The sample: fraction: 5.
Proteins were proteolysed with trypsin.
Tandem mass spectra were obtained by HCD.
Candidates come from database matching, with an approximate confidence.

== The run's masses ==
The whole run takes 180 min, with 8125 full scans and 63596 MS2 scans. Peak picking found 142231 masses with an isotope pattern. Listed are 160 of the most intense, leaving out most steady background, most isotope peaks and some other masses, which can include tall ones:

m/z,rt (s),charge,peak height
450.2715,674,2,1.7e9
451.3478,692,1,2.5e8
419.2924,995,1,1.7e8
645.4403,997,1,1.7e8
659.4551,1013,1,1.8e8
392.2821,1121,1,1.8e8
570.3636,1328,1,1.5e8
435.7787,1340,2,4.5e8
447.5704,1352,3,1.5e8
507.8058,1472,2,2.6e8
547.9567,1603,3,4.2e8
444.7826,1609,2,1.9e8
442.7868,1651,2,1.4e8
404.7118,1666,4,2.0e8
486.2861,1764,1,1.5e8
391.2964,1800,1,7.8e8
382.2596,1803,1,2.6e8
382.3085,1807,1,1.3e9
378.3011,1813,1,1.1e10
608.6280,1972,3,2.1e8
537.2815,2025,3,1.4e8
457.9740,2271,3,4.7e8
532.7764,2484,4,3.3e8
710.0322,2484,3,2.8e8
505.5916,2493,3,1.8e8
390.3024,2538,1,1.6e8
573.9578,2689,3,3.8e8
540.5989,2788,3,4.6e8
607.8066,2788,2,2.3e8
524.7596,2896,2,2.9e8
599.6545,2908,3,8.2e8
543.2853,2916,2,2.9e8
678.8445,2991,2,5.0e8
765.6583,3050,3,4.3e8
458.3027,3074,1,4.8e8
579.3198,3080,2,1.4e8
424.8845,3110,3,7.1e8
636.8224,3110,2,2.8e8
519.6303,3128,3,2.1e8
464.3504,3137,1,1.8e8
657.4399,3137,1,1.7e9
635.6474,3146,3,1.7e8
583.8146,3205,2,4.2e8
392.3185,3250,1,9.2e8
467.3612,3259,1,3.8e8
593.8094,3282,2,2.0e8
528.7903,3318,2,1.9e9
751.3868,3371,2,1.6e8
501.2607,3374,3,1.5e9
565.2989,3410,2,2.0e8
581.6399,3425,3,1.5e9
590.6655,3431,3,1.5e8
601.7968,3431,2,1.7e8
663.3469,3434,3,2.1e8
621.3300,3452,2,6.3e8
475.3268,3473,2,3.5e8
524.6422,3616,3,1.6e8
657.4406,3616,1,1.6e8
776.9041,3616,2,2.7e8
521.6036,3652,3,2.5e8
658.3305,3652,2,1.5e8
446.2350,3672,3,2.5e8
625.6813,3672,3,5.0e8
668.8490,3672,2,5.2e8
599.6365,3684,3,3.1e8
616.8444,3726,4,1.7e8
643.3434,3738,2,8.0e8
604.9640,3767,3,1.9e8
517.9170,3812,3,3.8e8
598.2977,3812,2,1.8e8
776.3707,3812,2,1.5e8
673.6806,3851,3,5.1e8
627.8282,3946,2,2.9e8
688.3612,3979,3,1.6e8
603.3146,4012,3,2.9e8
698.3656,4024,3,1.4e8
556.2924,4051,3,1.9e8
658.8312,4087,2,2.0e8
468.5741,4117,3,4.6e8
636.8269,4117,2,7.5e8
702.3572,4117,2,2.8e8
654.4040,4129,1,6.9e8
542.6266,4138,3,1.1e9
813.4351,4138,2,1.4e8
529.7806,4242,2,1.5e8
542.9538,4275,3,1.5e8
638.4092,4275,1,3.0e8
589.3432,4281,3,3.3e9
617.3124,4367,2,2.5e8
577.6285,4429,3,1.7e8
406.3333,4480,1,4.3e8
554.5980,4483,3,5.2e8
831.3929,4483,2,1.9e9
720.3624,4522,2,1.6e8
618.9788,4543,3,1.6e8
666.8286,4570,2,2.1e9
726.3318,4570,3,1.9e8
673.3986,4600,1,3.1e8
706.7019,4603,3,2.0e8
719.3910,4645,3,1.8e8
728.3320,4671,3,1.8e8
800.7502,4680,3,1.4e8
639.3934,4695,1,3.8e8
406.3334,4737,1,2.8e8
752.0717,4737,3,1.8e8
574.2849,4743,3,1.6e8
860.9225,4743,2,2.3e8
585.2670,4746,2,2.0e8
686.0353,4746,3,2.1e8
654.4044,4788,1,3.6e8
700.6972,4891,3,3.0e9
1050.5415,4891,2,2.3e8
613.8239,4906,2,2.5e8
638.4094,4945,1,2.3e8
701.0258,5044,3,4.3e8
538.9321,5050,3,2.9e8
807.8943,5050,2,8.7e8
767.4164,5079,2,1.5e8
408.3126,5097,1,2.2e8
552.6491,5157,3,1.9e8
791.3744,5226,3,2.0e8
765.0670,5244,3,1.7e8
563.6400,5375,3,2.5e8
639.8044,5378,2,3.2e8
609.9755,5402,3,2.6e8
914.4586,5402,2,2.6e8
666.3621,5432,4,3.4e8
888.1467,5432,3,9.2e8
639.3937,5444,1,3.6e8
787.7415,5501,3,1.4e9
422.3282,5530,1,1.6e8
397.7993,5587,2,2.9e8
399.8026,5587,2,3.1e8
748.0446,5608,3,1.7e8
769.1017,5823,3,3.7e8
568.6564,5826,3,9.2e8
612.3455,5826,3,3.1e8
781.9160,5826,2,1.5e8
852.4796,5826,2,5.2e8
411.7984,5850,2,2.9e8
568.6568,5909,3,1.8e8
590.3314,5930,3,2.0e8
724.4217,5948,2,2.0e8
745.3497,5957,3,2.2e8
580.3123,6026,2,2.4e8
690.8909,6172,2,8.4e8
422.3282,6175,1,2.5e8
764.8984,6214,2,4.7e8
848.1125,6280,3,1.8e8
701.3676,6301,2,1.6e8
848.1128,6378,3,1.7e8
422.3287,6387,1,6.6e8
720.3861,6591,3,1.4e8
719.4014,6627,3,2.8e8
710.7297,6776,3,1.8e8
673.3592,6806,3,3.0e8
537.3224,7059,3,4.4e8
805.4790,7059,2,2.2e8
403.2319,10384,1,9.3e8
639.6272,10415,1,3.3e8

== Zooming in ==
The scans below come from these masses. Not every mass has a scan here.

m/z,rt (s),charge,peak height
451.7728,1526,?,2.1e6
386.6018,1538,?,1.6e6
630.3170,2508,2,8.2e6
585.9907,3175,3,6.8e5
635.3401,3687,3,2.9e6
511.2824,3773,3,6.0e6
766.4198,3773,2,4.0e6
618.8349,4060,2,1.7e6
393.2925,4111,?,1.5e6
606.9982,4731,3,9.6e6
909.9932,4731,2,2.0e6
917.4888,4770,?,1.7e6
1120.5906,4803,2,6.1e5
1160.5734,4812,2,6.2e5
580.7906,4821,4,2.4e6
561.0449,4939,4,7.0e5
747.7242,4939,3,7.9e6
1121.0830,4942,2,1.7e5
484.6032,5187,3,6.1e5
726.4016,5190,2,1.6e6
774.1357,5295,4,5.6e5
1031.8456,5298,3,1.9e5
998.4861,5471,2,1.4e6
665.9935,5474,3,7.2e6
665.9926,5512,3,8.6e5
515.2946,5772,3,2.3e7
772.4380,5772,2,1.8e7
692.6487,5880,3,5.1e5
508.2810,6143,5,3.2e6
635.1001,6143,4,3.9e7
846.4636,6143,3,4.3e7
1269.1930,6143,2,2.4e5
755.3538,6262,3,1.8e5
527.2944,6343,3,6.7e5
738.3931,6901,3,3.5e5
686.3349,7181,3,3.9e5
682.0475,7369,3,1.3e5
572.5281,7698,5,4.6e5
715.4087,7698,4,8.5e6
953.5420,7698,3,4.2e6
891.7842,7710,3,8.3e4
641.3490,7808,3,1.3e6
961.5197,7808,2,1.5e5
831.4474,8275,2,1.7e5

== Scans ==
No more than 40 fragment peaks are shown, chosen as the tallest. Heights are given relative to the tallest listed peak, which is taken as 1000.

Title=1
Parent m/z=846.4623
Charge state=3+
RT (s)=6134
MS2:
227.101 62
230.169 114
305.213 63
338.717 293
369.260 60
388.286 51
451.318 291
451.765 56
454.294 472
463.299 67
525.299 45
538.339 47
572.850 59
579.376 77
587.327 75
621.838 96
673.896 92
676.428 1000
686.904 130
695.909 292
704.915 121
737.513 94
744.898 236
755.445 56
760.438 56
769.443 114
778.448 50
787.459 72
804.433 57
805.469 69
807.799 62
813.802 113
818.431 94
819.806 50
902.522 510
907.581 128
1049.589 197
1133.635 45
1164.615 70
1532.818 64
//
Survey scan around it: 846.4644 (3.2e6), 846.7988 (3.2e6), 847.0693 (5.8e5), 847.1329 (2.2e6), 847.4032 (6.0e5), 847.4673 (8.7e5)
Sequence: [+304.2071]-K[+304.2071]TS[+79.9663]PASLDFPEPQK[+304.2071]
Est. probability: 98%
Fragment annotation: 451.318 -> y1+, 579.376 -> y2+, 676.428 -> y3+, 338.717 -> y3++, 805.469 -> y4+, 902.522 -> y5+, 451.765 -> y5++, 1049.589 -> y6+, 525.299 -> y6++, 1164.615 -> y7+, 1532.818 -> y11+, 737.513 -> b1+, 369.260 -> b1++, 587.327 -> b5++, 744.898 -> b8++, 818.431 -> b9++, 787.459 -> y4-H2O+, 907.581 -> b3-H3PO4+, 454.294 -> b3-H3PO4++, 538.339 -> b5-H3PO4++, 621.838 -> b6-H2O++, 695.909 -> b8-H3PO4++, 769.443 -> b9-H3PO4++, 813.802 -> p-H3PO4+++, 227.101 -> PE internal, 305.213 -> intact tag

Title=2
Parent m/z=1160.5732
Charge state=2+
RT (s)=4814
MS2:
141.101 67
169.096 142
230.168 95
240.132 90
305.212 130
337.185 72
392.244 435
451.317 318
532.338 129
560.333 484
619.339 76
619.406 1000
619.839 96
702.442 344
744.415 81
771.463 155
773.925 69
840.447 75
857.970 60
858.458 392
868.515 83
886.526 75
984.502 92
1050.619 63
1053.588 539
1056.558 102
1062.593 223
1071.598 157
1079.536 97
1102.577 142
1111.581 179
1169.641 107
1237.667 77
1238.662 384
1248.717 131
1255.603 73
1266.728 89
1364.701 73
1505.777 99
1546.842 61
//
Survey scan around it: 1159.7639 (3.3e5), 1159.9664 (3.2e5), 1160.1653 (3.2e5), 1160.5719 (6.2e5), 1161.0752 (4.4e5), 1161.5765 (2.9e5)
Sequence: [+304.2071]-SPAPSNPTLS[+79.9663]PST[+79.9663]PAK[+304.2071]
Est. probability: 95%
Fragment annotation: 451.317 -> y1+, 619.406 -> y3+, 984.502 -> y6+, 392.244 -> b1+, 560.333 -> b3+, 744.415 -> b5+, 858.458 -> b6+, 1056.558 -> b8+, 1169.641 -> b9+, 702.442 -> y4-H3PO4+, 886.526 -> y6-H3PO4+, 1364.701 -> y10-H3PO4+, 840.447 -> b6-H2O+, 1238.662 -> b10-H3PO4+, 532.338 -> a3+, 1111.581 -> p-H3PO4++, 141.101 -> PA-CO internal, 169.096 -> PA internal, 305.212 -> intact tag

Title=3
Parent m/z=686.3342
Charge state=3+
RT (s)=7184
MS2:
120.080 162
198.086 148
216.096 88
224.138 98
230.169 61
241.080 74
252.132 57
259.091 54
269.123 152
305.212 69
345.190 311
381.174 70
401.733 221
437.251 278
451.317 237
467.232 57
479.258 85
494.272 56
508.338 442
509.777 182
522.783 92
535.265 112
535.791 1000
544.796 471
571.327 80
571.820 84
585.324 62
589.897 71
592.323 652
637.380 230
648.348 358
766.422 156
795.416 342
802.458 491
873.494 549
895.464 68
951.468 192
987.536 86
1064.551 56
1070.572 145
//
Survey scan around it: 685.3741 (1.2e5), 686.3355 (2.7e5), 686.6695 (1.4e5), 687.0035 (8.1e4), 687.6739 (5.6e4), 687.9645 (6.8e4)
Sequence: [+304.2071]-DDIFS[+79.9663]SLEEEGK[+304.2071]
Est. probability: 55%
Next best: [+304.2071]-DDIFSS[+79.9663]LEEEGK[+304.2071] - 40%
Fragment annotation, assuming the first: 451.317 -> y1+, 508.338 -> y2+, 637.380 -> y3+, 766.422 -> y4+, 895.464 -> y5+, 535.265 -> b2+, 648.348 -> b3+, 795.416 -> b4+, 951.468 -> b6-H3PO4+, 1064.551 -> b7-H3PO4+, 120.080 -> Imm-F, 305.212 -> intact tag

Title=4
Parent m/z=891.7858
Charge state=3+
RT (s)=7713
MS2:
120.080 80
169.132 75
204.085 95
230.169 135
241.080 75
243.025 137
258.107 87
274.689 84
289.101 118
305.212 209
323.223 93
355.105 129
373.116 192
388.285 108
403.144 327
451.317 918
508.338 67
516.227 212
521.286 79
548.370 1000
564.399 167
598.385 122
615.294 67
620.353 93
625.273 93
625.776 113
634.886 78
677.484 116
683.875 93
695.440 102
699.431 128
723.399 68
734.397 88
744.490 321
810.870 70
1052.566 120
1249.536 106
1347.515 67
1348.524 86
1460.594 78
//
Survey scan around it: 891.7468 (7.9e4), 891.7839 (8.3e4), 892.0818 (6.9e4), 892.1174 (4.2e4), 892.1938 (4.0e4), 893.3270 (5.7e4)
Sequence: [+304.2071]-SEVNS[+79.9663]EDSDIQEVLPVPK[+304.2071]
Est. probability: 60%
Next best: [+304.2071]-SEVNSEDS[+79.9663]DIQEVLPVPK[+304.2071] - 30%
Fragment annotation, assuming the first: 451.317 -> y1+, 548.370 -> y2+, 274.689 -> y2++, 744.490 -> y4+, 521.286 -> b2+, 620.353 -> b3+, 734.397 -> b4+, 1347.515 -> b9+, 1460.594 -> b10+, 1249.536 -> b9-H3PO4+, 258.107 -> QE internal, 305.212 -> intact tag, 1348.524 -> b9+ isotope

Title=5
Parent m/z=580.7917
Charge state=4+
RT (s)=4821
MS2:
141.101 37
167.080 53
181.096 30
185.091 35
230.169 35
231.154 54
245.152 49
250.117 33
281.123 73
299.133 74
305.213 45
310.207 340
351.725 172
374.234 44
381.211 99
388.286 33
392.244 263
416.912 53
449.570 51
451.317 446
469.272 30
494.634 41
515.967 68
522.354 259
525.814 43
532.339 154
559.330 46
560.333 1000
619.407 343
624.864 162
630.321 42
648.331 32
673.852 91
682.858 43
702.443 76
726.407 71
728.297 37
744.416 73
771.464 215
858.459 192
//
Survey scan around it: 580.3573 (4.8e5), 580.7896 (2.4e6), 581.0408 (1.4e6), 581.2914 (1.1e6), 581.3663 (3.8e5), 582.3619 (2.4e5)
The same neutral mass as scan 2, at another charge and at about the same time. Shared peaks include that scan's b1+, b3+, b5+, b6+, y1+ and y3+.
Sequence: [+304.2071]-SPAPSNPTLS[+79.9663]PST[+79.9663]PAK[+304.2071]
Est. probability: 75%
Next best: [+304.2071]-SPAPSNPTLSPS[+79.9663]T[+79.9663]PAK[+304.2071] - 10%; [+304.2071]-SPAPSNPT[+79.9663]LSPST[+79.9663]PAK[+304.2071] - 10%
Fragment annotation, assuming the first: 451.317 -> y1+, 522.354 -> y2+, 619.407 -> y3+, 310.207 -> y3++, 392.244 -> b1+, 560.333 -> b3+, 744.416 -> b5+, 858.459 -> b6+, 702.443 -> y4-H3PO4+, 351.725 -> y4-H3PO4++, 682.858 -> y10-H3PO4++, 726.407 -> b5-H2O+, 532.339 -> a3+, 167.080 -> PS-H2O internal, 185.091 -> PS internal, 281.123 -> PSN-H2O internal, 299.133 -> PSN internal, 305.213 -> intact tag

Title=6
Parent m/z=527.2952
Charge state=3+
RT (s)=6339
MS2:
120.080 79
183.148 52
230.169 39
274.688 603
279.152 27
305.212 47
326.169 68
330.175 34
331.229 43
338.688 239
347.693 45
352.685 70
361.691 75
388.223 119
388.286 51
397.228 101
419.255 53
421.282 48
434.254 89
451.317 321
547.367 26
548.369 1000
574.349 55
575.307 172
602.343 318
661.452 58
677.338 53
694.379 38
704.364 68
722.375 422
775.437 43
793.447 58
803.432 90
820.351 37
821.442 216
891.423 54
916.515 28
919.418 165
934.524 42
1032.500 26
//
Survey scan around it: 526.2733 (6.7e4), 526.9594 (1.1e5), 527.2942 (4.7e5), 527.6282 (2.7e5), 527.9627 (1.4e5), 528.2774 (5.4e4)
Sequence: [+304.2071]-NS[+79.9663]SFVLPK[+304.2071]
Est. probability: 55%
Next best: [+304.2071]-NSS[+79.9663]FVLPK[+304.2071] - 45%
Fragment annotation, assuming the first: 451.317 -> y1+, 548.369 -> y2+, 274.688 -> y2++, 661.452 -> y3+, 331.229 -> y3++, 419.255 -> b1+, 820.351 -> b4+, 919.418 -> b5+, 1032.500 -> b6+, 575.307 -> b3-H3PO4+, 722.375 -> b4-H3PO4+, 821.442 -> b5-H3PO4+, 934.524 -> b6-H3PO4+, 891.423 -> a5+, 120.080 -> Imm-F, 305.212 -> intact tag

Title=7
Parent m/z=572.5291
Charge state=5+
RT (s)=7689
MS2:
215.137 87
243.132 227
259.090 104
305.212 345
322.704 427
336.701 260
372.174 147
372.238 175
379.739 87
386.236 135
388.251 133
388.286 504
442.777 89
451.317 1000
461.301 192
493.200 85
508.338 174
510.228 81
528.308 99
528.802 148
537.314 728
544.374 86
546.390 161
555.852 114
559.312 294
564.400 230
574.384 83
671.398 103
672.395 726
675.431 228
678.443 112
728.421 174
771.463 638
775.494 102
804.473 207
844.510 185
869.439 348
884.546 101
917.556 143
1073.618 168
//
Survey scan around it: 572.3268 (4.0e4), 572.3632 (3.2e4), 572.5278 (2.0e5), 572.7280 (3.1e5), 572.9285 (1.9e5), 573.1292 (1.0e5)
Sequence: [+304.2071]-QGS[+79.9663]LVLEELK[+304.2071]PGSGPNLK[+304.2071]
Est. probability: 95%
Fragment annotation: 451.317 -> y1+, 564.400 -> y2+, 678.443 -> y3+, 775.494 -> y4+, 388.251 -> y4++, 1073.618 -> y8+, 537.314 -> y8++, 869.439 -> b5+, 546.390 -> y2-H2O+, 379.739 -> y4-NH3++, 528.308 -> y8-H2O++, 528.802 -> y8-NH3++, 559.312 -> b3-H3PO4+, 672.395 -> b4-H3PO4+, 771.463 -> b5-H3PO4+, 884.546 -> b6-H3PO4+, 844.510 -> b10-H3PO4++, 215.137 -> LE-CO internal, 243.132 -> LE internal, 259.090 -> EE internal, 372.174 -> LEE internal, 510.228 -> PGSGPN internal, 675.431 -> ELK[+304.2071] internal, 804.473 -> EELK[+304.2071] internal, 305.212 -> intact tag

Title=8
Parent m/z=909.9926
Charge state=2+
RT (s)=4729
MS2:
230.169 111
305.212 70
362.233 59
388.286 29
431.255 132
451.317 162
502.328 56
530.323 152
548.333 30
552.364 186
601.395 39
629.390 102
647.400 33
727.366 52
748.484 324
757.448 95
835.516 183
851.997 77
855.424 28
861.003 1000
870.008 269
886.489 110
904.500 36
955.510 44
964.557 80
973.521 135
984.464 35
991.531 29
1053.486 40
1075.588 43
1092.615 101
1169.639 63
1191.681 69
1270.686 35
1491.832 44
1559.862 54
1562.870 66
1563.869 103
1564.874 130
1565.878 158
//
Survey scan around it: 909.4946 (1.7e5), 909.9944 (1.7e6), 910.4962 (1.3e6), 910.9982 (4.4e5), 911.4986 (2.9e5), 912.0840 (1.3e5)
Sequence: [+304.2071]-GS[+79.9663]VVQESPVTK[+304.2071]
Est. probability: 99%
Fragment annotation: 451.317 -> y1+, 552.364 -> y2+, 748.484 -> y4+, 835.516 -> y5+, 964.557 -> y6+, 1092.615 -> y7+, 1191.681 -> y8+, 362.233 -> b1+, 727.366 -> b4+, 855.424 -> b5+, 984.464 -> b6+, 1075.588 -> y7-NH3+, 431.255 -> b2-H3PO4+, 530.323 -> b3-H3PO4+, 629.390 -> b4-H3PO4+, 757.448 -> b5-H3PO4+, 886.489 -> b6-H3PO4+, 973.521 -> b7-H3PO4+, 1053.486 -> b7-H2O+, 1169.639 -> b9-H3PO4+, 1270.686 -> b10-H3PO4+, 861.003 -> p-H3PO4++, 305.212 -> intact tag

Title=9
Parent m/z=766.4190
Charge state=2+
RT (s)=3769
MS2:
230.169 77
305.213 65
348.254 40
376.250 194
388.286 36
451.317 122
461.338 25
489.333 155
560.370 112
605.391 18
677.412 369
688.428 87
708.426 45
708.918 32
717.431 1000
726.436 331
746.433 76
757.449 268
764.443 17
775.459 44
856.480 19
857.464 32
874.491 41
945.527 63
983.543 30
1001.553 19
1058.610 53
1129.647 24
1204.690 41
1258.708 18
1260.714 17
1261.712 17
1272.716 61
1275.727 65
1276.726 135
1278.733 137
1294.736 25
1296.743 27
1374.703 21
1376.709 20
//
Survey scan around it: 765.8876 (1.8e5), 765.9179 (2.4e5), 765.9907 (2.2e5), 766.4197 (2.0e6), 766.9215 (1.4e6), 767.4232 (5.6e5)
Sequence: [+304.2071]-AIAQS[+79.9663]PEK[+304.2071]
Est. probability: 99%
Fragment annotation: 451.317 -> y1+, 677.412 -> y3+, 376.250 -> b1+, 489.333 -> b2+, 560.370 -> b3+, 688.428 -> b4+, 746.433 -> y4-H3PO4+, 874.491 -> y5-H3PO4+, 945.527 -> y6-H3PO4+, 1058.610 -> y7-H3PO4+, 757.449 -> b5-H3PO4+, 983.543 -> b7-H3PO4+, 348.254 -> a1+, 461.338 -> a2+, 717.431 -> p-H3PO4++, 305.213 -> intact tag

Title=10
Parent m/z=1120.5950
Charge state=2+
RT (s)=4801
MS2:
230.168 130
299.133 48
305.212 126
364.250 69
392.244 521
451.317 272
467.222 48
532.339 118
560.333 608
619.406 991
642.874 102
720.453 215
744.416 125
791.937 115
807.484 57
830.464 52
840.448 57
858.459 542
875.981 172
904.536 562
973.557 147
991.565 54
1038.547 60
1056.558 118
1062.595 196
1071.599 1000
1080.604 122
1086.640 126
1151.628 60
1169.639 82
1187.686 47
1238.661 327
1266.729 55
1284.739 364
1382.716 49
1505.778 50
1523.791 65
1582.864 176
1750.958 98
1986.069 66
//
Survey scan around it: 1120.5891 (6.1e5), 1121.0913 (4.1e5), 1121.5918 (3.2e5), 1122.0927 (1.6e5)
Compared with scan 2, this peptide measures about 79.96 Da lighter. Shared peaks include scan 2's b1+, b3+, b5+, b6+, b8+, b9+, y1+ and y3+. Moved by the same mass: that scan's y6+ to 904.536.
Sequence: [+304.2071]-SPAPSNPTLS[+79.9663]PSTPAK[+304.2071]
Est. probability: 99%
Fragment annotation: 451.317 -> y1+, 619.406 -> y3+, 720.453 -> y4+, 807.484 -> y5+, 904.536 -> y6+, 1382.716 -> y10+, 392.244 -> b1+, 560.333 -> b3+, 744.416 -> b5+, 858.459 -> b6+, 1056.558 -> b8+, 1169.639 -> b9+, 973.557 -> y7-H3PO4+, 1086.640 -> y8-H3PO4+, 1187.686 -> y9-H3PO4+, 1284.739 -> y10-H3PO4+, 642.874 -> y10-H3PO4++, 1582.864 -> y13-H3PO4+, 791.937 -> y13-H3PO4++, 1750.958 -> y15-H3PO4+, 875.981 -> y15-H3PO4++, 840.448 -> b6-H2O+, 1038.547 -> b8-H2O+, 1151.628 -> b9-H2O+, 1238.661 -> b10-H3PO4+, 1523.791 -> b13-H3PO4+, 364.250 -> a1+, 532.339 -> a3+, 830.464 -> a6+, 1071.599 -> p-H3PO4++, 299.133 -> PSN internal, 467.222 -> PAPSN internal, 305.212 -> intact tag

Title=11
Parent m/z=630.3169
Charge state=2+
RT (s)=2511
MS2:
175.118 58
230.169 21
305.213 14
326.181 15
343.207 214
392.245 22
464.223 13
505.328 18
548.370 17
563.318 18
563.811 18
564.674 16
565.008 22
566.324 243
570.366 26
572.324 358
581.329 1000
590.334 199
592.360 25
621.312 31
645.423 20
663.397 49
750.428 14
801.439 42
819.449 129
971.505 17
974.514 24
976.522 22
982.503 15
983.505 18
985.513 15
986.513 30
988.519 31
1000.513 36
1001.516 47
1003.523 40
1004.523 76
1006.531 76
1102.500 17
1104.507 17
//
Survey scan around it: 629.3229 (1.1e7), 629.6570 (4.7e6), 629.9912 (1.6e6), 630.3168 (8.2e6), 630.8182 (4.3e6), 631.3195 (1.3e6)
Sequence: [+304.2071]-SLSASS[+79.9663]PAR
Est. probability: 99%
Fragment annotation: 175.118 -> y1+, 343.207 -> y3+, 392.245 -> b1+, 505.328 -> b2+, 592.360 -> b3+, 663.397 -> b4+, 750.428 -> b5+, 326.181 -> y3-NH3+, 819.449 -> b6-H3PO4+, 581.329 -> p-H3PO4++, 621.312 -> p-H2O++, 305.213 -> intact tag

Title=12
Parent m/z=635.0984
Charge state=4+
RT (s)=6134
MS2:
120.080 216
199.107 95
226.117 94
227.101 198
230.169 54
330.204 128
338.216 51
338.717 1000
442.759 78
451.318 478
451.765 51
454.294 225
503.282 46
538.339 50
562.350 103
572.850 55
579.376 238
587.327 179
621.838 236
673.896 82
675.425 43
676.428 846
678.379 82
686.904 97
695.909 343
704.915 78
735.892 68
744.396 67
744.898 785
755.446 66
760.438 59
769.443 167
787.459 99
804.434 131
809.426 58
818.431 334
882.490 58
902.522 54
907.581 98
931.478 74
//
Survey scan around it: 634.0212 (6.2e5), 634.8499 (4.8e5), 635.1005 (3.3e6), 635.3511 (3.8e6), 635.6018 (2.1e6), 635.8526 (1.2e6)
The same neutral mass as scan 1, at another charge and at about the same time. Shared peaks include that scan's b8++, b9++, y1+, y2+, y3+, y3++, y5+ and y5++.
Sequence: [+304.2071]-K[+304.2071]TS[+79.9663]PASLDFPEPQK[+304.2071]
Est. probability: 90%
Next best: [+304.2071]-K[+304.2071]T[+79.9663]SPASLDFPEPQK[+304.2071] - 10%
Fragment annotation, assuming the first: 451.318 -> y1+, 579.376 -> y2+, 676.428 -> y3+, 338.717 -> y3++, 902.522 -> y5+, 451.765 -> y5++, 503.282 -> b3++, 587.327 -> b5++, 744.898 -> b8++, 818.431 -> b9++, 931.478 -> b11++, 562.350 -> y2-NH3+, 330.204 -> y3-NH3++, 787.459 -> y4-H2O+, 442.759 -> y5-H2O++, 907.581 -> b3-H3PO4+, 454.294 -> b3-H3PO4++, 538.339 -> b5-H3PO4++, 621.838 -> b6-H2O++, 678.379 -> b7-H2O++, 695.909 -> b8-H3PO4++, 735.892 -> b8-H2O++, 769.443 -> b9-H3PO4++, 809.426 -> b9-H2O++, 882.490 -> b11-H3PO4++, 199.107 -> PE-CO internal, 226.117 -> PQ internal, 227.101 -> PE internal, 120.080 -> Imm-F

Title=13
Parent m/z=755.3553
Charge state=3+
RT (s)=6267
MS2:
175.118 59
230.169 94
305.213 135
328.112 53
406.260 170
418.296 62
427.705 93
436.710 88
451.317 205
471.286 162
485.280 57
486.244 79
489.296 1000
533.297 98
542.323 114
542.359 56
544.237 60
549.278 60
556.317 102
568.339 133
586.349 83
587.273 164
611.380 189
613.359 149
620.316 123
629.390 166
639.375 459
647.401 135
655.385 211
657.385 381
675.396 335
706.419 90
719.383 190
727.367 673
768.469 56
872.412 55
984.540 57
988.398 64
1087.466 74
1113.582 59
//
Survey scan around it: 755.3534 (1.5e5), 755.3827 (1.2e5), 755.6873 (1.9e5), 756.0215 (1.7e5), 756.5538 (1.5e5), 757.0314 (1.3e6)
Sequence: [+304.2071]-NNS[+79.9663]SSNVEDTIVALNM[+15.9949]R
Est. probability: 40%
Next best: [+304.2071]-NNSS[+79.9663]SNVEDTIVALNM[+15.9949]R - 30%; [+304.2071]-NNSSS[+79.9663]NVEDTIVALNM[+15.9949]R - 15%; other - 15%
Fragment annotation, assuming the first: 175.118 -> y1+, 549.278 -> y4+, 620.316 -> y5+, 719.383 -> y6+, 533.297 -> b2+, 988.398 -> b6+, 1087.466 -> b7+, 485.280 -> y4-CH4SO+, 556.317 -> y5-CH4SO+, 655.385 -> y6-CH4SO+, 768.469 -> y7-CH4SO+, 984.540 -> y9-CH4SO+, 1113.582 -> y10-CH4SO+, 305.213 -> intact tag

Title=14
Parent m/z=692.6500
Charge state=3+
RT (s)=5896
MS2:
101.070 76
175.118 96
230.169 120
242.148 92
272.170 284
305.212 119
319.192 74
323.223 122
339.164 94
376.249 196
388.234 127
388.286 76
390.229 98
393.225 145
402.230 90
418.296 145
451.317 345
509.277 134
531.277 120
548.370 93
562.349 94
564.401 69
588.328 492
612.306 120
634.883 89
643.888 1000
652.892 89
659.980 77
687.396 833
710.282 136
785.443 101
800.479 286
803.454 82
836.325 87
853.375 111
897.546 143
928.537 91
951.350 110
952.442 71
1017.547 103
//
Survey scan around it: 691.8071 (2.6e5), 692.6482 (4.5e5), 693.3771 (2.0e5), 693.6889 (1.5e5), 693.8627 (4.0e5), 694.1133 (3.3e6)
Sequence: [+304.2071]-APDVLQVDGS[+79.9663]PSSS[+79.9663]PR
Est. probability: 65%
Next best: [+304.2071]-APDVLQVDGS[+79.9663]PSS[+79.9663]SPR - 20%; [+304.2071]-APDVLQVDGS[+79.9663]PS[+79.9663]SSPR - 15%
Fragment annotation, assuming the first: 175.118 -> y1+, 272.170 -> y2+, 710.282 -> y6+, 376.249 -> b1+, 588.328 -> b3+, 687.396 -> b4+, 800.479 -> b5+, 928.537 -> b6+, 612.306 -> y6-H3PO4+, 836.325 -> y8-H3PO4+, 951.350 -> y9-H3PO4+, 242.148 -> LQ internal, 101.070 -> Imm-Q, 305.212 -> intact tag

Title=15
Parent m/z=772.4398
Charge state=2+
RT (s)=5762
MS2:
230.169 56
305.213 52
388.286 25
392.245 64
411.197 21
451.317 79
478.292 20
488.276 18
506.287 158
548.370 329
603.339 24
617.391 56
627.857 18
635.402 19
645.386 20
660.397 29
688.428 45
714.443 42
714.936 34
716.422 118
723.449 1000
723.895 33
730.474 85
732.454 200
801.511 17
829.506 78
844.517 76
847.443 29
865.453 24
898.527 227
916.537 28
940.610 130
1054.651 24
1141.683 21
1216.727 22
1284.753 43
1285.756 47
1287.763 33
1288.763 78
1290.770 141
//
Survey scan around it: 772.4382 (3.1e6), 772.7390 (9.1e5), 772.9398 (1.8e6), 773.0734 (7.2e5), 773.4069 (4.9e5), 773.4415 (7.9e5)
Sequence: [+304.2071]-SNPLLS[+79.9663]PK[+304.2071]
Est. probability: 99%
Fragment annotation: 451.317 -> y1+, 548.370 -> y2+, 392.245 -> b1+, 506.287 -> b2+, 603.339 -> b3+, 716.422 -> b4+, 829.506 -> b5+, 617.391 -> y3-H3PO4+, 730.474 -> y4-H3PO4+, 940.610 -> y6-H3PO4+, 1054.651 -> y7-H3PO4+, 488.276 -> b2-H2O+, 898.527 -> b6-H3PO4+, 478.292 -> a2+, 688.428 -> a4+, 801.511 -> a5+, 723.449 -> p-H3PO4++, 305.213 -> intact tag

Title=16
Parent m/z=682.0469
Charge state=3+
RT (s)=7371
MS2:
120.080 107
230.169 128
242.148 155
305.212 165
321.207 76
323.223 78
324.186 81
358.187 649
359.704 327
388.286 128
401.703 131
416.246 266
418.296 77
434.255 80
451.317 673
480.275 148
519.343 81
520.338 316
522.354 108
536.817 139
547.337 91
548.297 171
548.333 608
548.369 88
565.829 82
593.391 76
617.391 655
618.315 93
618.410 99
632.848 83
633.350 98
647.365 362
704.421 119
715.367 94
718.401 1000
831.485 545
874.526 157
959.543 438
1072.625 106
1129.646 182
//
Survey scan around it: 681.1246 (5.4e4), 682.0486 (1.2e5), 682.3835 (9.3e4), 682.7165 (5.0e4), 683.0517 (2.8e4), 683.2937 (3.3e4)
Sequence: [+304.2071]-ENVALQLGLSPS[+79.9663]K[+304.2071]
Est. probability: 99%
Fragment annotation: 451.317 -> y1+, 618.315 -> y2+, 715.367 -> y3+, 358.187 -> y3++, 401.703 -> y4++, 434.255 -> b1+, 548.297 -> b2+, 647.365 -> b3+, 718.401 -> b4+, 831.485 -> b5+, 959.543 -> b6+, 1072.625 -> b7+, 1129.646 -> b8+, 520.338 -> y2-H3PO4+, 617.391 -> y3-H3PO4+, 704.421 -> y4-H3PO4+, 874.526 -> y6-H3PO4+, 242.148 -> LQ internal, 305.212 -> intact tag

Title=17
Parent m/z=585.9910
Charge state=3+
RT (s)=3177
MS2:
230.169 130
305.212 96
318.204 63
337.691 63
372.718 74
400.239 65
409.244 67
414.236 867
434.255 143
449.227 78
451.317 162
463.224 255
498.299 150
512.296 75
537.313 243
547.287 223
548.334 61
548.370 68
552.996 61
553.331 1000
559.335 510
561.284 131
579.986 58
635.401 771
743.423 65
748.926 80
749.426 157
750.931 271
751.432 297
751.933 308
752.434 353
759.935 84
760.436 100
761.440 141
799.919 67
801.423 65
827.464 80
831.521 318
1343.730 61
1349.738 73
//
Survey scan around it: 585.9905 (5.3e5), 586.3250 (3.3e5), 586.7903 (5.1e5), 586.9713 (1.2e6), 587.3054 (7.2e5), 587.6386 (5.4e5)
Sequence: [+304.2071]-EGPRT[+79.9663]PVPSK[+304.2071]
Est. probability: 99%
Fragment annotation: 451.317 -> y1+, 635.401 -> y3+, 318.204 -> y3++, 831.521 -> y5+, 434.255 -> b1+, 372.718 -> b4++, 463.224 -> b5++, 561.284 -> b7++, 827.464 -> b5-H3PO4+, 414.236 -> b5-H3PO4++, 512.296 -> b7-H3PO4++, 553.331 -> p-H3PO4+++, 579.986 -> p-H2O+++, 305.212 -> intact tag

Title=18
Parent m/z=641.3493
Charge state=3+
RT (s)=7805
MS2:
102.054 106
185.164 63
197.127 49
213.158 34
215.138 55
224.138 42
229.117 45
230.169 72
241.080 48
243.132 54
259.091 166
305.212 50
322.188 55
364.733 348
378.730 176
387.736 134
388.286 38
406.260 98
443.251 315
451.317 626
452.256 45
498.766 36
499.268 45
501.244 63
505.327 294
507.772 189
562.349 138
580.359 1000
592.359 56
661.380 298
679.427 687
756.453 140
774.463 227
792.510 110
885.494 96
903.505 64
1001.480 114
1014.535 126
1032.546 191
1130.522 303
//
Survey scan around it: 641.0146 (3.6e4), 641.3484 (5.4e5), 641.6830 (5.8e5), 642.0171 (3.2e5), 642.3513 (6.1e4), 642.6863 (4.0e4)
Sequence: [+304.2071]-TVSS[+79.9663]LEEIVEK[+304.2071]
Est. probability: 98%
Fragment annotation: 451.317 -> y1+, 580.359 -> y2+, 679.427 -> y3+, 792.510 -> y4+, 406.260 -> b1+, 505.327 -> b2+, 592.359 -> b3+, 1001.480 -> b6+, 1130.522 -> b7+, 562.349 -> y2-H2O+, 661.380 -> b4-H3PO4+, 774.463 -> b5-H3PO4+, 903.505 -> b6-H3PO4+, 1032.546 -> b7-H3PO4+, 185.164 -> IV-CO internal, 213.158 -> IV internal, 215.138 -> LE-CO internal, 229.117 -> VE internal, 241.080 -> EE-H2O internal, 243.132 -> LE internal, 259.091 -> EE internal, 102.054 -> Imm-E, 305.212 -> intact tag

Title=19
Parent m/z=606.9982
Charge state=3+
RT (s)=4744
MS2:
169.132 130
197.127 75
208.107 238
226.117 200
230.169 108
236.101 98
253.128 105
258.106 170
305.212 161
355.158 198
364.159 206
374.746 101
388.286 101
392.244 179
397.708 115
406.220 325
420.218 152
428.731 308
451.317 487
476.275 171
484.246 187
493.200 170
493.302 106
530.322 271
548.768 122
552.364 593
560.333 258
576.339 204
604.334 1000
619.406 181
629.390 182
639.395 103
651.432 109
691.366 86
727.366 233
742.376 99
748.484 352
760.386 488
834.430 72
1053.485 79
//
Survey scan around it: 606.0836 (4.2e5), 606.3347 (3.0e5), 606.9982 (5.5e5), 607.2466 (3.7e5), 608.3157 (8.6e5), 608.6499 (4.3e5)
The same neutral mass as scan 8, at another charge and at about the same time. Shared peaks include that scan's b4+, y1+, y2+ and y4+.
Sequence: [+304.2071]-GS[+79.9663]VVQESPVTK[+304.2071]
Est. probability: 95%
Fragment annotation: 451.317 -> y1+, 552.364 -> y2+, 651.432 -> y3+, 748.484 -> y4+, 374.746 -> y4++, 727.366 -> b4+, 530.322 -> b3-H3PO4+, 629.390 -> b4-H3PO4+, 1053.485 -> b7-H2O+, 305.212 -> intact tag

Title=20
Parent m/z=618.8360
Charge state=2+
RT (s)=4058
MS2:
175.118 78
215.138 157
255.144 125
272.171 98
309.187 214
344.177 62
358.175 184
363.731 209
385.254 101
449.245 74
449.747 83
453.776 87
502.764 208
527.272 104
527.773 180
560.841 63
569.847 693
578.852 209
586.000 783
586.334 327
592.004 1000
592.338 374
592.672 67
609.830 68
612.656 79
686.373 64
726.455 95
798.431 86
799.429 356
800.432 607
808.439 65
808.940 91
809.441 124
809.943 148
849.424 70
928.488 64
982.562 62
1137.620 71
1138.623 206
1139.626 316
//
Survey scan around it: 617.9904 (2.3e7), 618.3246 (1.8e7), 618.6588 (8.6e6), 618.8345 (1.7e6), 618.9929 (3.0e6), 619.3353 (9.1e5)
Sequence: [+304.2071]-RVPS[+79.9663]PTPV
Est. probability: 50%
Next best: other - 50%
Fragment annotation: 215.138 -> y2+, 726.455 -> b4-H3PO4+, 363.731 -> b4-H3PO4++, 502.764 -> b6-H2O++, 569.847 -> p-H3PO4++, 609.830 -> p-H2O++

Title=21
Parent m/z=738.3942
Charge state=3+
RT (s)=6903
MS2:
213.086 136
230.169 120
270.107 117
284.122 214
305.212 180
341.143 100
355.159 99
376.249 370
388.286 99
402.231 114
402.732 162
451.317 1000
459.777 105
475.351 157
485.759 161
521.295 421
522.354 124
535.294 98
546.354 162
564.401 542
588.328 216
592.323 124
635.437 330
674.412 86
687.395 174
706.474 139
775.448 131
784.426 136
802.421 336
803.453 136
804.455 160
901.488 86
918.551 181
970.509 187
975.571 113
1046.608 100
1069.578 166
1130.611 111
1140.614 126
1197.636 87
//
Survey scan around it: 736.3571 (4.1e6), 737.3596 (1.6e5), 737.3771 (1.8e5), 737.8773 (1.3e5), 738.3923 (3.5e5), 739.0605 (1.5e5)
Sequence: [+304.2071]-APDVDVS[+79.9663]VAGPDAALK[+304.2071]
Est. probability: 99%
Fragment annotation: 451.317 -> y1+, 564.401 -> y2+, 635.437 -> y3+, 706.474 -> y4+, 918.551 -> y6+, 459.777 -> y6++, 975.571 -> y7+, 1046.608 -> y8+, 376.249 -> b1+, 588.328 -> b3+, 687.395 -> b4+, 802.421 -> b5+, 901.488 -> b6+, 970.509 -> b7-H3PO4+, 1069.578 -> b8-H3PO4+, 1140.614 -> b9-H3PO4+, 1197.636 -> b10-H3PO4+, 213.086 -> PD internal, 270.107 -> GPD internal, 284.122 -> PDA internal, 341.143 -> AGPD internal, 355.159 -> PDAA internal, 305.212 -> intact tag

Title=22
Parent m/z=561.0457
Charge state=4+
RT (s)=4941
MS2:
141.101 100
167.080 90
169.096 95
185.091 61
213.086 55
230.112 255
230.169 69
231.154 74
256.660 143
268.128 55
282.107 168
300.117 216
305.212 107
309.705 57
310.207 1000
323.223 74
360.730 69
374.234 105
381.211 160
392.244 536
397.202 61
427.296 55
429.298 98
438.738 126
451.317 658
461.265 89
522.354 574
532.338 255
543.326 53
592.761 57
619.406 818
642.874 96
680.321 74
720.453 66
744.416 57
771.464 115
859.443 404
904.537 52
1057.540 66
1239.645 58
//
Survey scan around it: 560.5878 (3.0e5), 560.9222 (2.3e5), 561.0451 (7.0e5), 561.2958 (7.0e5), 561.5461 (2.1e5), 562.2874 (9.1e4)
Relative to scan 10, this peptide measures about 0.98 Da heavier. Recurring here: scan 10's b1+, b5+, y1+, y3+, y4+ and y6+. Moved by the same mass: that scan's b6+ to 859.443.
Sequence: [+304.2071]-SPAPSN[+0.9840]PT[+79.9663]LSPSTPAK[+304.2071]
Est. probability: 90%
Fragment annotation: 451.317 -> y1+, 522.354 -> y2+, 619.406 -> y3+, 310.207 -> y3++, 720.453 -> y4+, 360.730 -> y4++, 904.537 -> y6+, 392.244 -> b1+, 744.416 -> b5+, 859.443 -> b6+, 642.874 -> y10-H3PO4++, 1239.645 -> b10-H3PO4+, 532.338 -> a3+, 141.101 -> PA-CO internal, 167.080 -> PS-H2O internal, 169.096 -> PA internal, 185.091 -> PS internal, 213.086 -> N[+0.9840]P internal, 282.107 -> PSN[+0.9840]-H2O internal, 300.117 -> PSN[+0.9840] internal, 305.212 -> intact tag

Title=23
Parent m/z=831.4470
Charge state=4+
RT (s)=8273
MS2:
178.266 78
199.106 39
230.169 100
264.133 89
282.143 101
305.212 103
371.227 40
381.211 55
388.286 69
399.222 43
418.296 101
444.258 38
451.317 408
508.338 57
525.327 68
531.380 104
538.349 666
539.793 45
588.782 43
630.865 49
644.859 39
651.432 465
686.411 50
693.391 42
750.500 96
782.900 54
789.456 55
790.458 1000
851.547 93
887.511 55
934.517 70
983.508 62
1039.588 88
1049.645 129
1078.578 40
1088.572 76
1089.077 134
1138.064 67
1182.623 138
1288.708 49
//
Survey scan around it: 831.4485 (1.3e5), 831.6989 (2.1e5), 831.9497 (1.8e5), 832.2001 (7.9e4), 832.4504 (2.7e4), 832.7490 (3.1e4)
Sequence: [+304.2071]-LLSGDPPES[+79.9663]PSK[+304.2071]S[+79.9663]PLPTTVLSK[+304.2071]
Est. probability: 70%
Next best: [+304.2071]-LLSGDPPES[+79.9663]PS[+79.9663]K[+304.2071]SPLPTTVLSK[+304.2071] - 20%; [+304.2071]-LLSGDPPESPS[+79.9663]K[+304.2071]S[+79.9663]PLPTTVLSK[+304.2071] - 5%
Fragment annotation, assuming the first: 451.317 -> y1+, 538.349 -> y2+, 651.432 -> y3+, 750.500 -> y4+, 851.547 -> y5+, 1049.645 -> y7+, 525.327 -> y7++, 418.296 -> b1+, 531.380 -> b2+, 790.458 -> b5+, 887.511 -> b6+, 1182.623 -> b9-H3PO4+, 983.508 -> b13-H3PO4++, 1088.572 -> b15-H3PO4++, 199.106 -> PT internal, 399.222 -> PTTV internal, 305.212 -> intact tag, 1089.077 -> b15-H3PO4++ isotope

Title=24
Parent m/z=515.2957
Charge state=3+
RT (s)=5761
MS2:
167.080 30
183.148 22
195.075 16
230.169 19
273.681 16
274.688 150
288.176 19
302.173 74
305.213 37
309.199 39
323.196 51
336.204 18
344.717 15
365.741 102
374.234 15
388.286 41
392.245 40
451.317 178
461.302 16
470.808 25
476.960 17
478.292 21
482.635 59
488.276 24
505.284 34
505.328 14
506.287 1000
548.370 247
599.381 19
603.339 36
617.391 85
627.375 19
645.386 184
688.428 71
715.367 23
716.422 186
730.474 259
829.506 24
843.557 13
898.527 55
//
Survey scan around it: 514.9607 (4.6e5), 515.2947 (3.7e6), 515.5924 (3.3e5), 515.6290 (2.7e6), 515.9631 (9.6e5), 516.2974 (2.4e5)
Same neutral mass as scan 15, at another charge and at about the same time. Recurring here: that scan's b1+, b2+, b3+, b4+, b5+, y1+ and y2+.
Sequence: [+304.2071]-SNPLLS[+79.9663]PK[+304.2071]
Est. probability: 99%
Fragment annotation: 451.317 -> y1+, 548.370 -> y2+, 274.688 -> y2++, 715.367 -> y3+, 392.245 -> b1+, 506.287 -> b2+, 603.339 -> b3+, 716.422 -> b4+, 829.506 -> b5+, 617.391 -> y3-H3PO4+, 309.199 -> y3-H3PO4++, 730.474 -> y4-H3PO4+, 365.741 -> y4-H3PO4++, 843.557 -> y5-H3PO4+, 470.808 -> y6-H3PO4++, 488.276 -> b2-H2O+, 898.527 -> b6-H3PO4+, 478.292 -> a2+, 688.428 -> a4+, 482.635 -> p-H3PO4+++, 305.213 -> intact tag

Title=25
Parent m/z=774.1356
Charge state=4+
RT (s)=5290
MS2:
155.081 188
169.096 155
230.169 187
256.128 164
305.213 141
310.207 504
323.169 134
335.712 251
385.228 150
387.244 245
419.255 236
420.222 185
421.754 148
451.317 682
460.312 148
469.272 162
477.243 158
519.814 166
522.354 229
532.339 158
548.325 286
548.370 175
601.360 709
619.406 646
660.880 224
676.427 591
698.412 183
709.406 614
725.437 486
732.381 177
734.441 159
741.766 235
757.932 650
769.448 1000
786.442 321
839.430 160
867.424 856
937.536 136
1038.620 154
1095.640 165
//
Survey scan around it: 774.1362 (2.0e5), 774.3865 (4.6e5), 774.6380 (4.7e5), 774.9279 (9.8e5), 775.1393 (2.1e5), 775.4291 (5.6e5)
Sequence: [+304.2071]-NLS[+79.9663]PAPASSSQGPPPQGPVS[+79.9663]PGPAK[+304.2071]
Est. probability: 99%
Fragment annotation: 451.317 -> y1+, 522.354 -> y2+, 619.406 -> y3+, 310.207 -> y3++, 676.427 -> y4+, 387.244 -> y5++, 419.255 -> b1+, 532.339 -> b2+, 867.424 -> b5+, 421.754 -> y6-H3PO4++, 1038.620 -> y8-H3PO4+, 519.814 -> y8-H3PO4++, 1095.640 -> y9-H3PO4+, 548.325 -> y9-H3PO4++, 660.880 -> y11-H3PO4++, 709.406 -> y12-H3PO4++, 757.932 -> y13-H3PO4++, 786.442 -> y14-H3PO4++, 601.360 -> b3-H3PO4+, 698.412 -> b4-H3PO4+, 769.448 -> b5-H3PO4+, 937.536 -> b7-H3PO4+, 839.430 -> a5+, 155.081 -> GP internal, 169.096 -> PA internal, 256.128 -> PAS internal, 323.169 -> PPQ internal, 420.222 -> PPPQ internal, 477.243 -> PPPQG internal, 305.213 -> intact tag

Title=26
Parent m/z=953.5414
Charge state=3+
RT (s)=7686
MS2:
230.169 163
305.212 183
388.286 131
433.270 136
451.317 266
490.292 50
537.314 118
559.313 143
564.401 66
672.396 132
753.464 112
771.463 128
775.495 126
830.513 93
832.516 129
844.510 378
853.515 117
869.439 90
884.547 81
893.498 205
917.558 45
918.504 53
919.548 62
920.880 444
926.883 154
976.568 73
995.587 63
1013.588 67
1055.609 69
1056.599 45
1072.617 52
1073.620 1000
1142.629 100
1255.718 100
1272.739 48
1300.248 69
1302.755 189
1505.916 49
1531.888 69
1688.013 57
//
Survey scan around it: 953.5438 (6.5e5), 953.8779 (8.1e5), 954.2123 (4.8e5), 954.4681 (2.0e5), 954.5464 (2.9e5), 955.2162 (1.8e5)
Same neutral mass as scan 7, in a different charge state and at about the same time. Recurring here: scan 7's b5+, y1+, y2+, y4+, y8+ and y8++.
Sequence: [+304.2071]-QGS[+79.9663]LVLEELK[+304.2071]PGSGPNLK[+304.2071]
Est. probability: 99%
Fragment annotation: 451.317 -> y1+, 564.401 -> y2+, 775.495 -> y4+, 832.516 -> y5+, 919.548 -> y6+, 976.568 -> y7+, 1073.620 -> y8+, 537.314 -> y8++, 1505.916 -> y9+, 753.464 -> y9++, 995.587 -> y13++, 433.270 -> b1+, 490.292 -> b2+, 869.439 -> b5+, 893.498 -> b10++, 1055.609 -> y8-H2O+, 1056.599 -> y8-NH3+, 559.313 -> b3-H3PO4+, 672.396 -> b4-H3PO4+, 771.463 -> b5-H3PO4+, 884.547 -> b6-H3PO4+, 1013.588 -> b7-H3PO4+, 1142.629 -> b8-H3PO4+, 1255.718 -> b9-H3PO4+, 1688.013 -> b10-H3PO4+, 844.510 -> b10-H3PO4++, 920.880 -> p-H3PO4+++, 305.212 -> intact tag

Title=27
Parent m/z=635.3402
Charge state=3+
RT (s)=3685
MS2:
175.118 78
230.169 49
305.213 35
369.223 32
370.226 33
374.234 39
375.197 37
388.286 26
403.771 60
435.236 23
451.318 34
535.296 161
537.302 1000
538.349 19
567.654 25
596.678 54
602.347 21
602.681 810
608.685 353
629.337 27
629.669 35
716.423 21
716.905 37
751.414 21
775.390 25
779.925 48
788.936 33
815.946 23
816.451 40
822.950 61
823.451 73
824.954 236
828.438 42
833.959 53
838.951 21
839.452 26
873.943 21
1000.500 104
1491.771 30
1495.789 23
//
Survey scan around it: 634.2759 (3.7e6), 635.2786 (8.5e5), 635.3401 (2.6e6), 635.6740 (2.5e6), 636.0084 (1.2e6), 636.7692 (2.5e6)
Sequence: [+304.2071]-S[+79.9663]K[+304.2071]PQGLTEAER
Est. probability: 85%
Next best: other - 15%
Fragment annotation: 175.118 -> y1+, 375.197 -> y3+, 775.390 -> y7+, 1000.500 -> y9+, 716.905 -> y10++, 403.771 -> b2-H3PO4++, 716.423 -> b8-H3PO4++, 602.681 -> p-H3PO4+++, 629.337 -> p-H2O+++, 629.669 -> p-NH3+++, 305.213 -> intact tag

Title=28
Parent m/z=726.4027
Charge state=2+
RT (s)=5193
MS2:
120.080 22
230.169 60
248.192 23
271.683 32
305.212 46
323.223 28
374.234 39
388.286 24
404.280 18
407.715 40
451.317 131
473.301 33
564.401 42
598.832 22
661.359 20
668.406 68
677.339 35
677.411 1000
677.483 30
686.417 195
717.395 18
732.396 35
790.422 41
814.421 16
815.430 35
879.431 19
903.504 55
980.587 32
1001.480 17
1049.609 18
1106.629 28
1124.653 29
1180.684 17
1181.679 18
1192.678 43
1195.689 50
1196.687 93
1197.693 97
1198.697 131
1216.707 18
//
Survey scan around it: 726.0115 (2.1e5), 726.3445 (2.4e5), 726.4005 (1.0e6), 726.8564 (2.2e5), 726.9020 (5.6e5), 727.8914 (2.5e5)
Sequence: [+304.2071]-S[+79.9663]SSELLK[+304.2071]
Est. probability: 95%
Fragment annotation: 451.317 -> y1+, 564.401 -> y2+, 677.483 -> y3+, 980.587 -> y6+, 1001.480 -> b6+, 677.339 -> b4-H3PO4+, 790.422 -> b5-H3PO4+, 903.504 -> b6-H3PO4+, 677.411 -> p-H3PO4++, 717.395 -> p-H2O++, 305.212 -> intact tag

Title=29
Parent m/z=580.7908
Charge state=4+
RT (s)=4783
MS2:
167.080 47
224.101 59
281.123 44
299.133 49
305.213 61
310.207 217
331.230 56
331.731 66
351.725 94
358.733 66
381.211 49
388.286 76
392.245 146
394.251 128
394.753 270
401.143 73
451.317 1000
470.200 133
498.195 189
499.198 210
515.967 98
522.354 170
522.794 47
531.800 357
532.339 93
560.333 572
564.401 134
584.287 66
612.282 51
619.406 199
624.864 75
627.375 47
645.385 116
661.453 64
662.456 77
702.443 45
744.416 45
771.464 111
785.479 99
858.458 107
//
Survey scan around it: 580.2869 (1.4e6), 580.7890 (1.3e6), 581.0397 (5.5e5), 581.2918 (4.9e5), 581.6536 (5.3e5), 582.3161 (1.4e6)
Same neutral mass as scan 2, at another charge. Shared peaks include that scan's b1+, b3+, b5+, b6+, y1+ and y3+.
Sequence: [+304.2071]-SPAPSNPTLS[+79.9663]PST[+79.9663]PAK[+304.2071]
Est. probability: 65%
Next best: [+304.2071]-SPAPSNPTLSPS[+79.9663]T[+79.9663]PAK[+304.2071] - 15%; [+304.2071]-SPAPSNPT[+79.9663]LSPST[+79.9663]PAK[+304.2071] - 10%
Fragment annotation, assuming the first: 451.317 -> y1+, 522.354 -> y2+, 619.406 -> y3+, 310.207 -> y3++, 392.245 -> b1+, 560.333 -> b3+, 744.416 -> b5+, 858.458 -> b6+, 702.443 -> y4-H3PO4+, 351.725 -> y4-H3PO4++, 532.339 -> a3+, 281.123 -> PSN-H2O internal, 299.133 -> PSN internal, 305.213 -> intact tag

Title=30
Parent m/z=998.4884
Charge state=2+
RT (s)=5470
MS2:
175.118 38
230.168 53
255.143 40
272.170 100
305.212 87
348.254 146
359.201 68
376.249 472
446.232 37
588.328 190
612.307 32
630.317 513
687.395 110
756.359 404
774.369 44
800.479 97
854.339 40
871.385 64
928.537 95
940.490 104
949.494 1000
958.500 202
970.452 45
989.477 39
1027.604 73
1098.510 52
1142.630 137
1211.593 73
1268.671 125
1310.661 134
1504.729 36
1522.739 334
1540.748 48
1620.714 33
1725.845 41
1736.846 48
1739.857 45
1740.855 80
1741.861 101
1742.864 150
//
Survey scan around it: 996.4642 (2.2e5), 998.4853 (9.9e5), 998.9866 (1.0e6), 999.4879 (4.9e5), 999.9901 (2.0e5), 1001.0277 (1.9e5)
Sequence: [+304.2071]-APDVLQVDGS[+79.9663]PSSSPR
Est. probability: 99%
Fragment annotation: 175.118 -> y1+, 272.170 -> y2+, 359.201 -> y3+, 446.232 -> y4+, 630.317 -> y6+, 854.339 -> y8+, 1620.714 -> y15+, 376.249 -> b1+, 588.328 -> b3+, 687.395 -> b4+, 800.479 -> b5+, 928.537 -> b6+, 1027.604 -> b7+, 1142.630 -> b8+, 255.143 -> y2-NH3+, 612.307 -> y6-H2O+, 756.359 -> y8-H3PO4+, 871.385 -> y9-H3PO4+, 970.452 -> y10-H3PO4+, 1098.510 -> y11-H3PO4+, 1211.593 -> y12-H3PO4+, 1310.661 -> y13-H3PO4+, 1522.739 -> y15-H3PO4+, 1268.671 -> b10-H3PO4+, 348.254 -> a1+, 949.494 -> p-H3PO4++, 989.477 -> p-H2O++, 305.212 -> intact tag

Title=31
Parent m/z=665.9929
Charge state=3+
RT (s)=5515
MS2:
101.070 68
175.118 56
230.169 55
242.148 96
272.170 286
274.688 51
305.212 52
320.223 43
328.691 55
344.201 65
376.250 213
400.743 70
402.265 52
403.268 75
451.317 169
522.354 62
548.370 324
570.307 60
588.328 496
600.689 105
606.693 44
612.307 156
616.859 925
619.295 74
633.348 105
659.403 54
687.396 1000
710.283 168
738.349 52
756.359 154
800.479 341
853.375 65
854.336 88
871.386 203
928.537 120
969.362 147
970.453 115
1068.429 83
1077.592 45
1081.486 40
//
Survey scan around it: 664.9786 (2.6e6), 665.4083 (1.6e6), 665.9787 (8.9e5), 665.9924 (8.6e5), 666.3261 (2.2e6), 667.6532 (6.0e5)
Same neutral mass as scan 30, at another charge. A modification may sit on another residue here, which would move the fragments between the two sites. Shared peaks include scan 30's b1+, b3+, b4+, b5+, b6+, y1+, y2+ and y8+.
Sequence: [+304.2071]-APDVLQVDGSPSSS[+79.9663]PR
Est. probability: 65%
Next best: [+304.2071]-APDVLQVDGSPSS[+79.9663]SPR - 20%; [+304.2071]-APDVLQVDGSPS[+79.9663]SSPR - 10%
Fragment annotation, assuming the first: 175.118 -> y1+, 272.170 -> y2+, 710.283 -> y6+, 854.336 -> y8+, 969.362 -> y9+, 1068.429 -> y10+, 376.250 -> b1+, 588.328 -> b3+, 687.396 -> b4+, 800.479 -> b5+, 928.537 -> b6+, 612.307 -> y6-H3PO4+, 756.359 -> y8-H3PO4+, 871.386 -> y9-H3PO4+, 970.453 -> y10-H3PO4+, 659.403 -> a4+, 242.148 -> LQ internal, 101.070 -> Imm-Q, 305.212 -> intact tag

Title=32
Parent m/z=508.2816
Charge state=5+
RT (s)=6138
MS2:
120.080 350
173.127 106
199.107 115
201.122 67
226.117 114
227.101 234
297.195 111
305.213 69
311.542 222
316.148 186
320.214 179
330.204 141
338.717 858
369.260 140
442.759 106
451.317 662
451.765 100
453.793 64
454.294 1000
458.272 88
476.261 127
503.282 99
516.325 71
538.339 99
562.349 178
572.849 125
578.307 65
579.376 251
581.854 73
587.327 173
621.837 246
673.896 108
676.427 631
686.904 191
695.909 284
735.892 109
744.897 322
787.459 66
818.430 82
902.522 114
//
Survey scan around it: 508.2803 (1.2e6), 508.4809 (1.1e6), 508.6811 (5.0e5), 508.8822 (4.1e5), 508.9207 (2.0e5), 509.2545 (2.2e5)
Same neutral mass as scan 1, at another charge and at about the same time. Recurring here: that scan's b8++, b9++, y1+, y2+, y3+, y3++, y5+ and y5++.
Sequence: [+304.2071]-K[+304.2071]TS[+79.9663]PASLDFPEPQK[+304.2071]
Est. probability: 95%
Next best: [+304.2071]-K[+304.2071]T[+79.9663]SPASLDFPEPQK[+304.2071] - 5%
Fragment annotation, assuming the first: 451.317 -> y1+, 579.376 -> y2+, 676.427 -> y3+, 338.717 -> y3++, 902.522 -> y5+, 451.765 -> y5++, 369.260 -> b1++, 503.282 -> b3++, 587.327 -> b5++, 744.897 -> b8++, 818.430 -> b9++, 562.349 -> y2-NH3+, 330.204 -> y3-NH3++, 787.459 -> y4-H2O+, 442.759 -> y5-H2O++, 454.294 -> b3-H3PO4++, 538.339 -> b5-H3PO4++, 581.854 -> b6-H3PO4++, 621.837 -> b6-H2O++, 695.909 -> b8-H3PO4++, 735.892 -> b8-H2O++, 173.127 -> SL-CO internal, 199.107 -> PE-CO internal, 201.122 -> SL internal, 226.117 -> PQ internal, 227.101 -> PE internal, 316.148 -> SLD internal, 120.080 -> Imm-F, 305.213 -> intact tag

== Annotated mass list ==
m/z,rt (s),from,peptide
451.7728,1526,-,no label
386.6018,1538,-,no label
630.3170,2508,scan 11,[+304.2071]-SLSASS[+79.9663]PAR
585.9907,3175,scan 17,[+304.2071]-EGPRT[+79.9663]PVPSK[+304.2071]
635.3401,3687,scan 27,[+304.2071]-S[+79.9663]K[+304.2071]PQGLTEAER
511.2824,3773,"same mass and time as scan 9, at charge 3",[+304.2071]-AIAQS[+79.9663]PEK[+304.2071]
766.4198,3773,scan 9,[+304.2071]-AIAQS[+79.9663]PEK[+304.2071]
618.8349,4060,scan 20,[+304.2071]-RVPS[+79.9663]PTPV (only a guess)
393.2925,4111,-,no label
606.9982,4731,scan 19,[+304.2071]-GS[+79.9663]VVQESPVTK[+304.2071]
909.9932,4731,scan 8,[+304.2071]-GS[+79.9663]VVQESPVTK[+304.2071]
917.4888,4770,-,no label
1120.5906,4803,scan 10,[+304.2071]-SPAPSNPTLS[+79.9663]PSTPAK[+304.2071]
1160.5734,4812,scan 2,[+304.2071]-SPAPSNPTLS[+79.9663]PST[+79.9663]PAK[+304.2071]
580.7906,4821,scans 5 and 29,[+304.2071]-SPAPSNPTLS[+79.9663]PST[+79.9663]PAK[+304.2071] (site uncertain)
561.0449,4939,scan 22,[+304.2071]-SPAPSN[+0.9840]PT[+79.9663]LSPSTPAK[+304.2071]
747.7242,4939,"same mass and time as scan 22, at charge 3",[+304.2071]-SPAPSN[+0.9840]PT[+79.9663]LSPSTPAK[+304.2071]
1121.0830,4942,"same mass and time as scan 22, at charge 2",[+304.2071]-SPAPSN[+0.9840]PT[+79.9663]LSPSTPAK[+304.2071]
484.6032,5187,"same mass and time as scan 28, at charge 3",[+304.2071]-S[+79.9663]SSELLK[+304.2071]
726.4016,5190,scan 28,[+304.2071]-S[+79.9663]SSELLK[+304.2071]
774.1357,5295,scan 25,[+304.2071]-NLS[+79.9663]PAPASSSQGPPPQGPVS[+79.9663]PGPAK[+304.2071]
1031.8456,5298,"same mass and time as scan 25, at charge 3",[+304.2071]-NLS[+79.9663]PAPASSSQGPPPQGPVS[+79.9663]PGPAK[+304.2071]
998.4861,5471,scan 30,[+304.2071]-APDVLQVDGS[+79.9663]PSSSPR
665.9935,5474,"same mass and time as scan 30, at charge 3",[+304.2071]-APDVLQVDGS[+79.9663]PSSSPR
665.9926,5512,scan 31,[+304.2071]-APDVLQVDGSPSSS[+79.9663]PR (site uncertain)
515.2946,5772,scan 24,[+304.2071]-SNPLLS[+79.9663]PK[+304.2071]
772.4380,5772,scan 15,[+304.2071]-SNPLLS[+79.9663]PK[+304.2071]
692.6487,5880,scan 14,[+304.2071]-APDVLQVDGS[+79.9663]PSSS[+79.9663]PR (site uncertain)
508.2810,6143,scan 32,[+304.2071]-K[+304.2071]TS[+79.9663]PASLDFPEPQK[+304.2071] (site uncertain)
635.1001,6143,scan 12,[+304.2071]-K[+304.2071]TS[+79.9663]PASLDFPEPQK[+304.2071] (site uncertain)
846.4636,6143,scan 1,[+304.2071]-K[+304.2071]TS[+79.9663]PASLDFPEPQK[+304.2071]
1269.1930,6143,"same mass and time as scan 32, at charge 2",[+304.2071]-K[+304.2071]TS[+79.9663]PASLDFPEPQK[+304.2071] (site uncertain)
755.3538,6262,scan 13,[+304.2071]-NNS[+79.9663]SSNVEDTIVALNM[+15.9949]R (site uncertain)
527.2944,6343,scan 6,[+304.2071]-NS[+79.9663]SFVLPK[+304.2071] (site uncertain)
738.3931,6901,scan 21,[+304.2071]-APDVDVS[+79.9663]VAGPDAALK[+304.2071]
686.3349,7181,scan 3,[+304.2071]-DDIFS[+79.9663]SLEEEGK[+304.2071] (site uncertain)
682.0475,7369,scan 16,[+304.2071]-ENVALQLGLSPS[+79.9663]K[+304.2071]
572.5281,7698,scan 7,[+304.2071]-QGS[+79.9663]LVLEELK[+304.2071]PGSGPNLK[+304.2071]
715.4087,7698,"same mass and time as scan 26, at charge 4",[+304.2071]-QGS[+79.9663]LVLEELK[+304.2071]PGSGPNLK[+304.2071]
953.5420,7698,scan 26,[+304.2071]-QGS[+79.9663]LVLEELK[+304.2071]PGSGPNLK[+304.2071]
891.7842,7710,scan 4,[+304.2071]-SEVNS[+79.9663]EDSDIQEVLPVPK[+304.2071] (site uncertain)
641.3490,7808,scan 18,[+304.2071]-TVSS[+79.9663]LEEIVEK[+304.2071]
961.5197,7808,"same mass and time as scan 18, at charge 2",[+304.2071]-TVSS[+79.9663]LEEIVEK[+304.2071]
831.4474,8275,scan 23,[+304.2071]-LLSGDPPES[+79.9663]PSK[+304.2071]S[+79.9663]PLPTTVLSK[+304.2071] (site uncertain)